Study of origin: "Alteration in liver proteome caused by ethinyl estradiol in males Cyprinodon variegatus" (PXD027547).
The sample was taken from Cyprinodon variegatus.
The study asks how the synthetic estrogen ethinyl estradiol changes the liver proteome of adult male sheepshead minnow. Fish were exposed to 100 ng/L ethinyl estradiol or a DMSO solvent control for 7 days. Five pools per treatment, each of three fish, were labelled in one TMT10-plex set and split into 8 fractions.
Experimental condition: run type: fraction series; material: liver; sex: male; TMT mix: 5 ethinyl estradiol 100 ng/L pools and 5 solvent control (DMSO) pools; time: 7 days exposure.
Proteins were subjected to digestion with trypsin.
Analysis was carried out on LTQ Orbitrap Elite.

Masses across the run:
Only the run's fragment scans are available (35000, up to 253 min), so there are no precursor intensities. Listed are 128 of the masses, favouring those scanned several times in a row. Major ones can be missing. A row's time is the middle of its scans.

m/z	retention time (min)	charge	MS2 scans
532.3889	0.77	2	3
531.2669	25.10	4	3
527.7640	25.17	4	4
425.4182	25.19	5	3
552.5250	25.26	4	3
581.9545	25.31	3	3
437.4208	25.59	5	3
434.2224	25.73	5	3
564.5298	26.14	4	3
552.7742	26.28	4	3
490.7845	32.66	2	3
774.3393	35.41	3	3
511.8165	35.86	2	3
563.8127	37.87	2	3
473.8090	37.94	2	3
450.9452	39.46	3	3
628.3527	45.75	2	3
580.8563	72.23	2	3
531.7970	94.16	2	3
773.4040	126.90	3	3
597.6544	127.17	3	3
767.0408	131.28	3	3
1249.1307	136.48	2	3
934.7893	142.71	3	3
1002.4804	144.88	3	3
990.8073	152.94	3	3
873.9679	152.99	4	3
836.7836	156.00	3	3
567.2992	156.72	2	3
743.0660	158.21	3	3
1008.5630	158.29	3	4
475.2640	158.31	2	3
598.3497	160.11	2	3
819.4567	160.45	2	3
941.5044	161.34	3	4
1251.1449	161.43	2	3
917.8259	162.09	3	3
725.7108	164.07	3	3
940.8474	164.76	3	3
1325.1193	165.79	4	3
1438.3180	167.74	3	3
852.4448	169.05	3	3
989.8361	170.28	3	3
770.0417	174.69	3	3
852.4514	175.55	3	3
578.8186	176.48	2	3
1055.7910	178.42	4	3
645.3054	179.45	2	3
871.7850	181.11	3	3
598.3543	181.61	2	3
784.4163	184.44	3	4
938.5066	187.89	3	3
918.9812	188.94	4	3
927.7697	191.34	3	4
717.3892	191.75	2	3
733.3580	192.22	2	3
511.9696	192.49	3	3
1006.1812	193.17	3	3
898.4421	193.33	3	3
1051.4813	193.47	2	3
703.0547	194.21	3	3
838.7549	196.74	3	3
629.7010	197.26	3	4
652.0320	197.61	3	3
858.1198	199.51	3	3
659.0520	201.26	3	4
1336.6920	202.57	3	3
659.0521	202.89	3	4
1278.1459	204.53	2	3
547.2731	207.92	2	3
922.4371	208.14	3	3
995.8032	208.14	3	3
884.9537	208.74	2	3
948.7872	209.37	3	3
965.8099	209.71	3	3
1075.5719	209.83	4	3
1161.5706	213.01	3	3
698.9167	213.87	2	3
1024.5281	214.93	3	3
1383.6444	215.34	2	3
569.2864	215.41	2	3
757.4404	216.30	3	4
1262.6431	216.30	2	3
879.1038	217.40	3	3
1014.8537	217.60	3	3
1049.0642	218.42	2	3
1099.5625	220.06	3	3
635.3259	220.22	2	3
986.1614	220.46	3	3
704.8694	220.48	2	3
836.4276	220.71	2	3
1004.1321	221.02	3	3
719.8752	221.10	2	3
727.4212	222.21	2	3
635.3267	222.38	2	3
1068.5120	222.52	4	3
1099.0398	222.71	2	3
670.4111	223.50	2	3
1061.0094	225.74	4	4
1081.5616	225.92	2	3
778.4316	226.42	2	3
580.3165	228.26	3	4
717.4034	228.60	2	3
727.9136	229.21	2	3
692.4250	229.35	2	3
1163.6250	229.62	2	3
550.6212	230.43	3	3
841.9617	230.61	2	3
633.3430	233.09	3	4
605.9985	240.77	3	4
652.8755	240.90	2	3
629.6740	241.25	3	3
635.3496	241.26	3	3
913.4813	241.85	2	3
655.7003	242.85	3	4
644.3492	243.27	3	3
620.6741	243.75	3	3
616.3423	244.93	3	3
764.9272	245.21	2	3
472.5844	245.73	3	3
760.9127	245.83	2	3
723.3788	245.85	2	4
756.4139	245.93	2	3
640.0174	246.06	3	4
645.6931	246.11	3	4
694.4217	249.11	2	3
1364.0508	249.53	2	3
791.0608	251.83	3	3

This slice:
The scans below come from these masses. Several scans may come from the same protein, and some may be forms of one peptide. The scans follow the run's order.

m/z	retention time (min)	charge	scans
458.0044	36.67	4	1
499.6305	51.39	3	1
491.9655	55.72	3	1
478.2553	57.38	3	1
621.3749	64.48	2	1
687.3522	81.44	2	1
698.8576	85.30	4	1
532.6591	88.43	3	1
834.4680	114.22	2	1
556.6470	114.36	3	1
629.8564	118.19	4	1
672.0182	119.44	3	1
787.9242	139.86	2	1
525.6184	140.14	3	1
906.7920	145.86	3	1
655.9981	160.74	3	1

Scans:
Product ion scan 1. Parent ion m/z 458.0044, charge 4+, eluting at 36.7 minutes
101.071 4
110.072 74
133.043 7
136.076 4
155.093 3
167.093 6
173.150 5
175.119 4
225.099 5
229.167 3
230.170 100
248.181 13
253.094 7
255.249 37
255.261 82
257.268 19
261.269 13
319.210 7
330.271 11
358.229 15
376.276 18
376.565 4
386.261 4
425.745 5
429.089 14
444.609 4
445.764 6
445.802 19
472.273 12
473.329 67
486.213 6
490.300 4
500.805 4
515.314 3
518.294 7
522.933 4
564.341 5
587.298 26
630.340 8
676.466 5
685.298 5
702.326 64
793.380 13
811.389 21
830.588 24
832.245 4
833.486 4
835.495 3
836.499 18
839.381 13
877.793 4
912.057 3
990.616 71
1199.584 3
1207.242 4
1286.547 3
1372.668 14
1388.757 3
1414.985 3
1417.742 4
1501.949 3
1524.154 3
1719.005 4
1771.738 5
Rank 1: [+229.1629]-QNDDHC[+57.0215]K[+229.1629]PK[+229.1629]
Estimated confidence: 0.99
Alternatives: none
Protein: Hexose-6-phosphate dehydrogenase (glucose 1-dehydrogenase) (A0A3Q2CHZ9)
Peak labels:
101.071 Q immonium
110.072 H immonium
133.043 C(cam) immonium
225.099 internal-DH-CO
230.170 intact tag
253.094 internal-DH
358.229 b1
376.276 y1
376.565 y5+++
472.273 b2
473.329 y2
490.300 internal-C[+57.0215]K[+229.1629]-CO
518.294 internal-C[+57.0215]K[+229.1629]
564.341 y5++
587.298 b3
685.298 b4-NH3
702.326 b4
811.389 a5
830.588 y3
839.381 b5
990.616 y4

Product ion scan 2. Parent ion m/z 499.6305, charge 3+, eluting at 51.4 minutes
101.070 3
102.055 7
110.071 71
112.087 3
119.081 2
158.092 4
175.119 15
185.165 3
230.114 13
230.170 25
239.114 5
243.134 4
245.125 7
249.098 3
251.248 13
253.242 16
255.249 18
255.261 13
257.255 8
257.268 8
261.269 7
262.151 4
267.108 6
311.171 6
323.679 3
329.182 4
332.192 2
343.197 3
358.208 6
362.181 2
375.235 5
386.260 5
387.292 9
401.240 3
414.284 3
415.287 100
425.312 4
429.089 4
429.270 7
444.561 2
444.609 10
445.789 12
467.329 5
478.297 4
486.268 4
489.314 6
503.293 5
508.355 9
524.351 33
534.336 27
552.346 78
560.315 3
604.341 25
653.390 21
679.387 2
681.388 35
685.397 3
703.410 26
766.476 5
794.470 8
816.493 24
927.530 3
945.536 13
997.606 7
Rank 1: GK[+229.1629]HELVTQLSR
Estimated confidence: 0.99
Alternatives: none
Protein: Hexose-6-phosphate dehydrogenase (glucose 1-dehydrogenase) (A0A3Q2CHZ9)
Peak labels:
101.070 Q immonium
102.055 E immonium
110.071 H immonium
112.087 R-NH3 immonium
158.092 y1-NH3
175.119 y1
230.114 internal-TQ
230.170 intact tag
239.114 internal-HE-CO
243.134 internal-EL
245.125 y2-NH3
249.098 internal-HE-H2O
262.151 y2
267.108 internal-HE
311.171 internal-VTQ-H2O
329.182 internal-VTQ
332.192 b4-H2O++
343.197 internal-TQL
358.208 y3-NH3
375.235 y3
387.292 a2
415.287 b2
486.268 y4-NH3
503.293 y4
524.351 a3
534.336 b3-H2O
552.346 b3
604.341 y5
653.390 a4
681.388 b4
685.397 y6-H2O
703.410 y6
766.476 a5
794.470 b5
816.493 y7
927.530 y8-H2O
945.536 y8

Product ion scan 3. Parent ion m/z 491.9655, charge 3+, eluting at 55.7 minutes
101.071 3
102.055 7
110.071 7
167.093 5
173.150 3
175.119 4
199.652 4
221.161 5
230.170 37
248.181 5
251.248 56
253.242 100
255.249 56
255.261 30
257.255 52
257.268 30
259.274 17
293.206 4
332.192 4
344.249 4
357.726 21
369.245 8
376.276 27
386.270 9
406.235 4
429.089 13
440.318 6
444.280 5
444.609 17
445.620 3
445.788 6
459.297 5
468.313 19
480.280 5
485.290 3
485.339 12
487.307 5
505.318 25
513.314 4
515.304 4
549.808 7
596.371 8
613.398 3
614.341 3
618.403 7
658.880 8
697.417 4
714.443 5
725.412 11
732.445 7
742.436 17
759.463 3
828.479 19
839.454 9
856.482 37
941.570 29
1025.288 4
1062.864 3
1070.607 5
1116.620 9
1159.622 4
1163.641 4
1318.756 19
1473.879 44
Rank 1: [+229.1629]-RVQENLEK[+229.1629]
Estimated confidence: 0.99
Alternatives: none
Protein: Hexose-6-phosphate dehydrogenase (glucose 1-dehydrogenase) (A0A3Q2CHZ9)
Peak labels:
101.071 Q immonium
102.055 E immonium
230.170 intact tag
376.276 y1
386.270 b1
468.313 b2-NH3
485.290 b6++
485.339 b2
487.307 y2-H2O
505.318 y2
549.808 b7++
596.371 b3-NH3
613.398 b3
618.403 y3
714.443 a4
725.412 b4-NH3
732.445 y4
742.436 b4
839.454 b5-NH3
856.482 b5
1070.607 y7-H2O
1473.879 p

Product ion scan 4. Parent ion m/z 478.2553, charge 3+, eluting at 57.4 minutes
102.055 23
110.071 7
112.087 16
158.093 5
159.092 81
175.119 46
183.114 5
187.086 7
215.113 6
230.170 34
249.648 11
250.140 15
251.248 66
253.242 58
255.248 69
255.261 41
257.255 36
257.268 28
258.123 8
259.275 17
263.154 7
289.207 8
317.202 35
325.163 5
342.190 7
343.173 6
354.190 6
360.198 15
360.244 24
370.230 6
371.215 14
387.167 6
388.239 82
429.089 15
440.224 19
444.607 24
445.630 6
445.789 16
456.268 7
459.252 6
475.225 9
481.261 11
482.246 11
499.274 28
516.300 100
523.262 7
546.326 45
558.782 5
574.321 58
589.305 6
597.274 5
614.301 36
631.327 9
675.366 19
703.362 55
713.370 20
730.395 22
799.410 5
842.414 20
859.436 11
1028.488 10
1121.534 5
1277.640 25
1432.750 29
Rank 1: [+229.1629]-SAWEVDQGRR
Estimated confidence: 0.99
Alternatives: none
Protein: Acyl-CoA dehydrogenase medium chain (A0A3Q2EBZ6)
Peak labels:
102.055 E immonium
112.087 R-NH3 immonium
158.093 y1-NH3
159.092 W immonium
175.119 y1
230.170 intact tag
250.140 y4-NH3++
258.123 internal-AW
289.207 a1
317.202 b1
342.190 internal-QGR
360.244 a2
370.230 b2-H2O
371.215 y3-NH3
387.167 internal-AWE
388.239 b2
499.274 y4-NH3
516.300 y4
523.262 y8++
546.326 a3
558.782 y9++
574.321 b3
614.301 y5-NH3
631.327 y5
675.366 a4
703.362 b4
713.370 y6-NH3
730.395 y6
842.414 y7-NH3
859.436 y7
1028.488 b7-NH3
1432.750 p

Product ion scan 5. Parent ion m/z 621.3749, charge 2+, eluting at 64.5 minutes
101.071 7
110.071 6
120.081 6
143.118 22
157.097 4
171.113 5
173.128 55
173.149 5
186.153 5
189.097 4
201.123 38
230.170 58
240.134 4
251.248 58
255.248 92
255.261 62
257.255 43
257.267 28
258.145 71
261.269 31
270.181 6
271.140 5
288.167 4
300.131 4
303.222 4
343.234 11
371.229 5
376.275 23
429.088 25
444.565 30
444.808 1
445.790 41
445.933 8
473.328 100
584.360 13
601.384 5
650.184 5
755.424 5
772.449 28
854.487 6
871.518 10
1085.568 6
Rank 1: TVGIVGNQPK[+229.1629]
Estimated confidence: 0.99
Alternatives: none
Protein: Propionyl-CoA carboxylase beta chain, mitochondrial (A0A3Q2DBE6)
Peak labels:
101.071 Q immonium
173.128 a2
201.123 b2
230.170 intact tag
240.134 b3-H2O
258.145 b3
270.181 internal-VGI
271.140 internal-VGN
300.131 internal-GNQ
343.234 a4
371.229 b4
376.275 y1
473.328 y2
584.360 y3-NH3
601.384 y3
755.424 y5-NH3
772.449 y5
854.487 y6-NH3
871.518 y6

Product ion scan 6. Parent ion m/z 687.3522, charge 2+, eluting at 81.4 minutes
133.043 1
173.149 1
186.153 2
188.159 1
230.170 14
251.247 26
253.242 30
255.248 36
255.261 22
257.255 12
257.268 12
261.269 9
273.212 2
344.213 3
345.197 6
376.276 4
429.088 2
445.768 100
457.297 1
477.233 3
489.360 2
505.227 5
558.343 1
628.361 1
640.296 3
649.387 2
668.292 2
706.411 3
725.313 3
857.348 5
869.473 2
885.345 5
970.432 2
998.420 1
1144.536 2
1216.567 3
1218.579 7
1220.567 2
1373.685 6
Rank 1: [+229.1629]-DC[+57.0215]YGC[+57.0215]LK[+229.1629]
Estimated confidence: 0.90
Alternatives: none
Protein: Barrier to autointegration nuclear assembly factor 1 (A0A3Q2CQH6)
Peak labels:
133.043 C(cam) immonium
230.170 intact tag
345.197 b1
376.276 y1
477.233 a2
489.360 y2
505.227 b2
640.296 a3
649.387 y3
668.292 b3
706.411 y4
725.313 b4
857.348 a5
869.473 y5
885.345 b5
970.432 a6
998.420 b6

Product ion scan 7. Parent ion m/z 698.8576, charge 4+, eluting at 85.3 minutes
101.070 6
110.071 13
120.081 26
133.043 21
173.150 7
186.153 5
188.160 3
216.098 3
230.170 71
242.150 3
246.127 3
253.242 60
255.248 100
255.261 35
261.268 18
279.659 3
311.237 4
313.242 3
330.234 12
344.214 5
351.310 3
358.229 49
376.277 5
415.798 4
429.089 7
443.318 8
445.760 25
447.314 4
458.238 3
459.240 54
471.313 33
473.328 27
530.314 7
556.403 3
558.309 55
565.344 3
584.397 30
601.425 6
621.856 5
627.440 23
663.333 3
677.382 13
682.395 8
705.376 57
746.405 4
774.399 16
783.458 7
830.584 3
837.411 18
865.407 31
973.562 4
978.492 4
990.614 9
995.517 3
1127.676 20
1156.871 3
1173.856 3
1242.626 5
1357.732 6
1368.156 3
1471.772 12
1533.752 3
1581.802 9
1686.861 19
Compared with scan 1, the neutral mass is about 963.41 Da heavier. Shared peaks include that scan's y1, y2, y3 and y4.
Rank 1: [+229.1629]-NDVFC[+57.0215]LQSQNDDHC[+57.0215]K[+229.1629]PK[+229.1629]
Estimated confidence: 0.99
Alternatives: none
Protein: Hexose-6-phosphate dehydrogenase (glucose 1-dehydrogenase) (A0A3Q2CHZ9)
Peak labels:
101.070 Q immonium
110.071 H immonium
120.081 F immonium
133.043 C(cam) immonium
230.170 intact tag
344.214 b1
376.277 y1
415.798 y3++
459.240 b2
473.328 y2
530.314 a3
558.309 b3
621.856 y6++
677.382 a4
705.376 b4
830.584 y3
837.411 a5
865.407 b5
978.492 b6
990.614 y4
1127.676 y5
1357.732 y7
1471.772 y8
1686.861 y10

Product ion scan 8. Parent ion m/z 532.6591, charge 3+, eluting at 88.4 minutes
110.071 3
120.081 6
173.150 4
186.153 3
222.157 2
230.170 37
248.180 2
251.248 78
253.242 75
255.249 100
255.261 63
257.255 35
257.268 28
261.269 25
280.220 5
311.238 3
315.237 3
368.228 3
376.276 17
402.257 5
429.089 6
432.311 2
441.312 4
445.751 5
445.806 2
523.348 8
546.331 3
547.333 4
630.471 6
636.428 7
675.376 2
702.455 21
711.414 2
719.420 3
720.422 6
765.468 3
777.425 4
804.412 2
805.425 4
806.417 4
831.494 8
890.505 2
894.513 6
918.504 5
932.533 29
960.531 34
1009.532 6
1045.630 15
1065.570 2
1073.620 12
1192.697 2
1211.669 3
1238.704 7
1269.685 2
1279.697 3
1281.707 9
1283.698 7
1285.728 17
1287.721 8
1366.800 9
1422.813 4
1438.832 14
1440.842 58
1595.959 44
Rank 1: [+229.1629]-K[+229.1629]DEELFK[+229.1629]
Estimated confidence: 0.90
Alternatives: none
Protein: Barrier to autointegration nuclear assembly factor 1 (A0A3Q2CQH6)
Peak labels:
120.081 F immonium
230.170 intact tag
376.276 y1
523.348 y2
636.428 y3
702.455 b2
765.468 y4
831.494 b3
894.513 y5
960.531 b4
1009.532 y6
1045.630 a5
1073.620 b5
1595.959 p

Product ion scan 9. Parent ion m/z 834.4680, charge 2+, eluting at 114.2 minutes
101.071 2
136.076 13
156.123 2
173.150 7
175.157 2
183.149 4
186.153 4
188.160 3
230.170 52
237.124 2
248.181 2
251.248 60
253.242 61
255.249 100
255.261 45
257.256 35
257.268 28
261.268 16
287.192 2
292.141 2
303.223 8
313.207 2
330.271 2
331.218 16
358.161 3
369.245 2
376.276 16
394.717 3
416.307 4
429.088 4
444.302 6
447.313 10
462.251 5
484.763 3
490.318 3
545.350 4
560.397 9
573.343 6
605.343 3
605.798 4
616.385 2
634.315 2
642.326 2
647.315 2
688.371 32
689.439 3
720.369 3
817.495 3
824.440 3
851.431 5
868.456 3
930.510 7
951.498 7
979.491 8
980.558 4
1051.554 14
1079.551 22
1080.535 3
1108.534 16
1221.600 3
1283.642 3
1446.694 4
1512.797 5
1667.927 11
Rank 1: [+229.1629]-TLEDYQELAK[+229.1629]
Estimated confidence: 0.99
Alternatives: none
Protein: Hexose-6-phosphate dehydrogenase (glucose 1-dehydrogenase) (A0A3Q2CHZ9)
Peak labels:
101.071 Q immonium
136.076 Y immonium
230.170 intact tag
303.223 a1
331.218 b1
358.161 internal-LED
376.276 y1
416.307 a2
444.302 b2
447.313 y2
545.350 a3
560.397 y3
573.343 b3
688.371 b4
689.439 y4
817.495 y5
851.431 b5
951.498 a6
979.491 b6
980.558 y6
1080.535 a7
1108.534 b7
1667.927 p

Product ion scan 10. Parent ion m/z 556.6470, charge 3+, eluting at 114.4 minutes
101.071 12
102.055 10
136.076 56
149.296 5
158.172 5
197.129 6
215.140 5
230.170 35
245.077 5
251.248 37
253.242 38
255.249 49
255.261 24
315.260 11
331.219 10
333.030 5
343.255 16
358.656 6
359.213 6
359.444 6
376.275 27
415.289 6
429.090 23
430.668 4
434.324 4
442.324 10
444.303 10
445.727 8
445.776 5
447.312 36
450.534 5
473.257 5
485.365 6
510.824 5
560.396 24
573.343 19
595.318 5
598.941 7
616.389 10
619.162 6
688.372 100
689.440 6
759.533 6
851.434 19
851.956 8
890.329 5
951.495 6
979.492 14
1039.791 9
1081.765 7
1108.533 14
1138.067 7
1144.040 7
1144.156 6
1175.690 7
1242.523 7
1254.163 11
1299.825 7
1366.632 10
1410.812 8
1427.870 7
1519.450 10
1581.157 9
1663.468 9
Same neutral mass as scan 9, at another charge and at about the same time. Shared peaks include that scan's b4, b5, b6, b7, y1, y2, y3 and y4.
Rank 1: [+229.1629]-TLEDYQELAK[+229.1629]
Estimated confidence: 0.99
Alternatives: none
Protein: Hexose-6-phosphate dehydrogenase (glucose 1-dehydrogenase) (A0A3Q2CHZ9)
Peak labels:
101.071 Q immonium
102.055 E immonium
136.076 Y immonium
230.170 intact tag
331.219 b1
376.275 y1
444.303 b2
447.312 y2
560.396 y3
573.343 b3
688.372 b4
689.440 y4
851.434 b5
951.495 a6
979.492 b6
1108.533 b7

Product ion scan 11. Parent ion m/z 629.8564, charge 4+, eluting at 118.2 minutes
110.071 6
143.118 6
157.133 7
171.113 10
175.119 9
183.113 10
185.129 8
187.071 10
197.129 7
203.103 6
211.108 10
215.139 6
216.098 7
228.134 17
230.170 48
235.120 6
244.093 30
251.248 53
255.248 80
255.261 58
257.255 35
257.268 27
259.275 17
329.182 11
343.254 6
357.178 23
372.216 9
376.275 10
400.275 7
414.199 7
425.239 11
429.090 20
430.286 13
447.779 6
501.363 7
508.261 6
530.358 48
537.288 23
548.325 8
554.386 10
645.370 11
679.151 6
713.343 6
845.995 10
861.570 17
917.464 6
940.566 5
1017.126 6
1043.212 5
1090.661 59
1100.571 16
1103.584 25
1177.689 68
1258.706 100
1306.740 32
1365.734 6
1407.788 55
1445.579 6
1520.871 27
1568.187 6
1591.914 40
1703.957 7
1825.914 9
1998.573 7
Rank 1: LNELGEGLVALTESPVK[+229.1629]PHQR
Estimated confidence: 0.99
Alternatives: none
Protein: Hexose-6-phosphate dehydrogenase (glucose 1-dehydrogenase) (A0A3Q2CHZ9)
Peak labels:
110.071 H immonium
175.119 y1
211.108 b2-NH3
228.134 b2
230.170 intact tag
244.093 internal-GEG
329.182 a3
357.178 b3
414.199 internal-NELG
447.779 y5++
537.288 y4
554.386 internal-PVK[+229.1629]
645.370 y9-NH3++
713.343 b7
845.995 y13++
1090.661 y7
1177.689 y8
1258.706 p++
1306.740 y9
1407.788 y10
1520.871 y11
1591.914 y12

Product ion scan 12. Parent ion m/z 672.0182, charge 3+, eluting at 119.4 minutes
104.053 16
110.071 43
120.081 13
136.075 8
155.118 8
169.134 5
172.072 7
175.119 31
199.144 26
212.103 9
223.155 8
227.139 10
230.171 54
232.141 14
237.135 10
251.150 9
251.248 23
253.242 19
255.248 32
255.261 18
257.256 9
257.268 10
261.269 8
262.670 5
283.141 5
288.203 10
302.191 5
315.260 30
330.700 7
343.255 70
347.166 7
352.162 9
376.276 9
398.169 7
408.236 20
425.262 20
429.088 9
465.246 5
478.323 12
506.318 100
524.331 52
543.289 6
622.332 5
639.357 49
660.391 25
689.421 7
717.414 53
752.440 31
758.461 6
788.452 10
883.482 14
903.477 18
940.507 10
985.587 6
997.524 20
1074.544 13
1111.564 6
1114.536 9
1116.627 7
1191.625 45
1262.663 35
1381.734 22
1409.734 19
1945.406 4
Rank 1: [+229.1629]-IYPGGADNGGMLDVHLR
Estimated confidence: 0.99
Alternatives: none
Protein: Hexose-6-phosphate dehydrogenase (glucose 1-dehydrogenase) (A0A3Q2CHZ9)
Peak labels:
104.053 M immonium
110.071 H immonium
136.075 Y immonium
172.072 internal-NG
175.119 y1
212.103 internal-PGG
223.155 internal-HL-CO
230.171 intact tag
237.135 internal-VH
251.150 internal-HL
262.670 y4++
283.141 internal-PGGA
288.203 y2
315.260 a1
343.255 b1
352.162 internal-DVH
398.169 internal-PGGAD
408.236 y3-NH3
425.262 y3
465.246 internal-LDVH
478.323 a2
506.318 b2
524.331 y4
622.332 y5-NH3
639.357 y5
660.391 b4
689.421 a5
717.414 b5
752.440 y6
788.452 b6
883.482 y7
903.477 b7
940.507 y8
997.524 y9
1074.544 b9
1111.564 y10
1114.536 b10-NH3

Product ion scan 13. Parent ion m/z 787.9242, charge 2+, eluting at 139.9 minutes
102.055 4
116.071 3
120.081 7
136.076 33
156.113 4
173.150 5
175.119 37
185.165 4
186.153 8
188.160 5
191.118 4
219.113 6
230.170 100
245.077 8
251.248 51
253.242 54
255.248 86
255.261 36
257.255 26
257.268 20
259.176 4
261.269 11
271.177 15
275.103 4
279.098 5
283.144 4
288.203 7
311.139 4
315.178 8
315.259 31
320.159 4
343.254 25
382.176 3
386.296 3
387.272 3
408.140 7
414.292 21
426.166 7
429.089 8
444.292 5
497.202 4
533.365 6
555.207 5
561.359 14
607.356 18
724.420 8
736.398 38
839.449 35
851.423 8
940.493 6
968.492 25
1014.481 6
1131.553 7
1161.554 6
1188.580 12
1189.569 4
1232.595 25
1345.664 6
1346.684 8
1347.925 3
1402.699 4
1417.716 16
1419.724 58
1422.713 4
Rank 1: [+229.1629]-IAFYDEYGVIR
Estimated confidence: 0.99
Alternatives: none
Protein: Hexose-6-phosphate dehydrogenase (glucose 1-dehydrogenase) (A0A3Q2CHZ9)
Peak labels:
102.055 E immonium
120.081 F immonium
136.076 Y immonium
175.119 y1
230.170 intact tag
271.177 y2-NH3
288.203 y2
315.259 a1
320.159 internal-YGV
343.254 b1
382.176 internal-AFY
386.296 a2
387.272 y3
408.140 internal-YDE
414.292 b2
426.166 internal-FYD
444.292 y4
497.202 internal-AFYD
533.365 a3
555.207 internal-FYDE
561.359 b3
607.356 y5
724.420 b4
736.398 y6
839.449 b5
851.423 y7
940.493 a6
968.492 b6
1014.481 y8
1131.553 b7
1161.554 y9
1188.580 b8
1232.595 y10

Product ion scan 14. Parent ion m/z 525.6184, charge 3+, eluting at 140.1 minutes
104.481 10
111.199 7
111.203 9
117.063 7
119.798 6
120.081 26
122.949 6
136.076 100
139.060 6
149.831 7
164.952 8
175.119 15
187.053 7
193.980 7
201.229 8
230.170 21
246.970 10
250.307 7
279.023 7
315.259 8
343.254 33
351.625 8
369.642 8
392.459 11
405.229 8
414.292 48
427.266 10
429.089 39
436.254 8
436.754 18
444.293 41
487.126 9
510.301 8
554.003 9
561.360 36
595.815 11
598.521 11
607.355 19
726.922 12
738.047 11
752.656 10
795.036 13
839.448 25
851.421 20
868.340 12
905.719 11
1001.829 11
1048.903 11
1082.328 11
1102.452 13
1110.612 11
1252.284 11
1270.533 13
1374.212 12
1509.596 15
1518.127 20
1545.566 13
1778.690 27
Same neutral mass as scan 13, in a different charge state and at about the same time. The peaks in common include that scan's b1, b2, b3, b5, y1, y4, y5 and y7.
Rank 1: [+229.1629]-IAFYDEYGVIR
Estimated confidence: 0.99
Alternatives: none
Protein: Hexose-6-phosphate dehydrogenase (glucose 1-dehydrogenase) (A0A3Q2CHZ9)
Peak labels:
120.081 F immonium
136.076 Y immonium
175.119 y1
230.170 intact tag
315.259 a1
343.254 b1
414.292 b2
427.266 y4-NH3
444.293 y4
561.360 b3
607.355 y5
839.448 b5
851.421 y7

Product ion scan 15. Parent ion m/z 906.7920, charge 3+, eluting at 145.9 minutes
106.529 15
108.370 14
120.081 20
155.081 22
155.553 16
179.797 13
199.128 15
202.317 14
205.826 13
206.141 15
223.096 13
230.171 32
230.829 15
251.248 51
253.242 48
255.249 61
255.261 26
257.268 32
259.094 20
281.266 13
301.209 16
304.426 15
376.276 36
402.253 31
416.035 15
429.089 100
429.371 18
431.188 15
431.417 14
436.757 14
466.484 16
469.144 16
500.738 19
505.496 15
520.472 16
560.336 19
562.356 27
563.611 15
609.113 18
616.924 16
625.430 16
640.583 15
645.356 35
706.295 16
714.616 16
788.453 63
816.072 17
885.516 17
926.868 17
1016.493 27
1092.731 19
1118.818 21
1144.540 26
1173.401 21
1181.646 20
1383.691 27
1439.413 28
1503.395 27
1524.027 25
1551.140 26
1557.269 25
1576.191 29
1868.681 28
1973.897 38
Rank 1: [+229.1629]-ATWGQDQQPGFEEINPEWK[+229.1629]
Estimated confidence: 0.90
Alternatives: none
Protein: NBAS subunit of NRZ tethering complex (A0A3Q2GPW6)
Peak labels:
120.081 F immonium
230.171 intact tag
301.209 b1
376.276 y1
402.253 b2
560.336 a3
562.356 y2
645.356 b4
788.453 y4
1016.493 b7
1144.540 b8

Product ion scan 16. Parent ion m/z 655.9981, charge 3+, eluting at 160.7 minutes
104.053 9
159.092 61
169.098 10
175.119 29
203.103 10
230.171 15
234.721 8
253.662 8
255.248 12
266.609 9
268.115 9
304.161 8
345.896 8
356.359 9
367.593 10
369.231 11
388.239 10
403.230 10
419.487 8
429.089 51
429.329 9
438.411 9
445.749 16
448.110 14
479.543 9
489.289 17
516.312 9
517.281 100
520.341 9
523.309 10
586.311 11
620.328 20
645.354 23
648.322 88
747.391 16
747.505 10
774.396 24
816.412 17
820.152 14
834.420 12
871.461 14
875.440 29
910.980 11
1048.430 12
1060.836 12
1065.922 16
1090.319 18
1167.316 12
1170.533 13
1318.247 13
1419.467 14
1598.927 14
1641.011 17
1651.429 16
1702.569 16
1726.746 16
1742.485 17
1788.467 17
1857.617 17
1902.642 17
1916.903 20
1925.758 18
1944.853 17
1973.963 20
Rank 1: [+229.1629]-SAEMVSAWTEELVER
Estimated confidence: 0.99
Alternatives: none
Protein: Hexose-6-phosphate dehydrogenase (glucose 1-dehydrogenase) (A0A3Q2CHZ9)
Peak labels:
104.053 M immonium
159.092 W immonium
175.119 y1
230.171 intact tag
304.161 y2
388.239 b2
403.230 y3
489.289 a3
516.312 y4
517.281 b3
620.328 a4
645.354 y5
648.322 b4
747.391 b5
774.396 y6
816.412 b6-H2O
834.420 b6
875.440 y7

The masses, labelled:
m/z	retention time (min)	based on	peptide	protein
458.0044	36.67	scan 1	[+229.1629]-QNDDHC[+57.0215]K[+229.1629]PK[+229.1629]	Hexose-6-phosphate dehydrogenase (glucose 1-dehydrogenase) (A0A3Q2CHZ9)
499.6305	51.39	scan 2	GK[+229.1629]HELVTQLSR	Hexose-6-phosphate dehydrogenase (glucose 1-dehydrogenase) (A0A3Q2CHZ9)
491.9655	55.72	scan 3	[+229.1629]-RVQENLEK[+229.1629]	Hexose-6-phosphate dehydrogenase (glucose 1-dehydrogenase) (A0A3Q2CHZ9)
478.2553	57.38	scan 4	[+229.1629]-SAWEVDQGRR	Acyl-CoA dehydrogenase medium chain (A0A3Q2EBZ6)
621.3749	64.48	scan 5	TVGIVGNQPK[+229.1629]	Propionyl-CoA carboxylase beta chain, mitochondrial (A0A3Q2DBE6)
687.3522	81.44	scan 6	[+229.1629]-DC[+57.0215]YGC[+57.0215]LK[+229.1629]	Barrier to autointegration nuclear assembly factor 1 (A0A3Q2CQH6)
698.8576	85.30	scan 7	[+229.1629]-NDVFC[+57.0215]LQSQNDDHC[+57.0215]K[+229.1629]PK[+229.1629]	Hexose-6-phosphate dehydrogenase (glucose 1-dehydrogenase) (A0A3Q2CHZ9)
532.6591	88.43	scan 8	[+229.1629]-K[+229.1629]DEELFK[+229.1629]	Barrier to autointegration nuclear assembly factor 1 (A0A3Q2CQH6)
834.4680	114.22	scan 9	[+229.1629]-TLEDYQELAK[+229.1629]	Hexose-6-phosphate dehydrogenase (glucose 1-dehydrogenase) (A0A3Q2CHZ9)
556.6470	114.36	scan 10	[+229.1629]-TLEDYQELAK[+229.1629]	Hexose-6-phosphate dehydrogenase (glucose 1-dehydrogenase) (A0A3Q2CHZ9)
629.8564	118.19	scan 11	LNELGEGLVALTESPVK[+229.1629]PHQR	Hexose-6-phosphate dehydrogenase (glucose 1-dehydrogenase) (A0A3Q2CHZ9)
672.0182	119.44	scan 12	[+229.1629]-IYPGGADNGGMLDVHLR	Hexose-6-phosphate dehydrogenase (glucose 1-dehydrogenase) (A0A3Q2CHZ9)
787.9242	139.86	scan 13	[+229.1629]-IAFYDEYGVIR	Hexose-6-phosphate dehydrogenase (glucose 1-dehydrogenase) (A0A3Q2CHZ9)
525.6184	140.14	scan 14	[+229.1629]-IAFYDEYGVIR	Hexose-6-phosphate dehydrogenase (glucose 1-dehydrogenase) (A0A3Q2CHZ9)
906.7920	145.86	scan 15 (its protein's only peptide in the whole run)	[+229.1629]-ATWGQDQQPGFEEINPEWK[+229.1629]	NBAS subunit of NRZ tethering complex (A0A3Q2GPW6) (rests on one peptide)
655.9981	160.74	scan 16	[+229.1629]-SAEMVSAWTEELVER	Hexose-6-phosphate dehydrogenase (glucose 1-dehydrogenase) (A0A3Q2CHZ9)

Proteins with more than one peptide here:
- Scans 1, 2, 3, 7, 9, 10, 11, 12, 13, 14 and 16: 9 peptides of Hexose-6-phosphate dehydrogenase (glucose 1-dehydrogenase) (A0A3Q2CHZ9). These scans cover residues 118-127, 256-266, 380-396, 500-516, 551-565, 707-727 and 749-766 of its 790 residues.
- Scans 6 and 8: 2 peptides of Barrier to autointegration nuclear assembly factor 1 (A0A3Q2CQH6). These scans cover residues 67-73 and 89-95 of its 102 residues.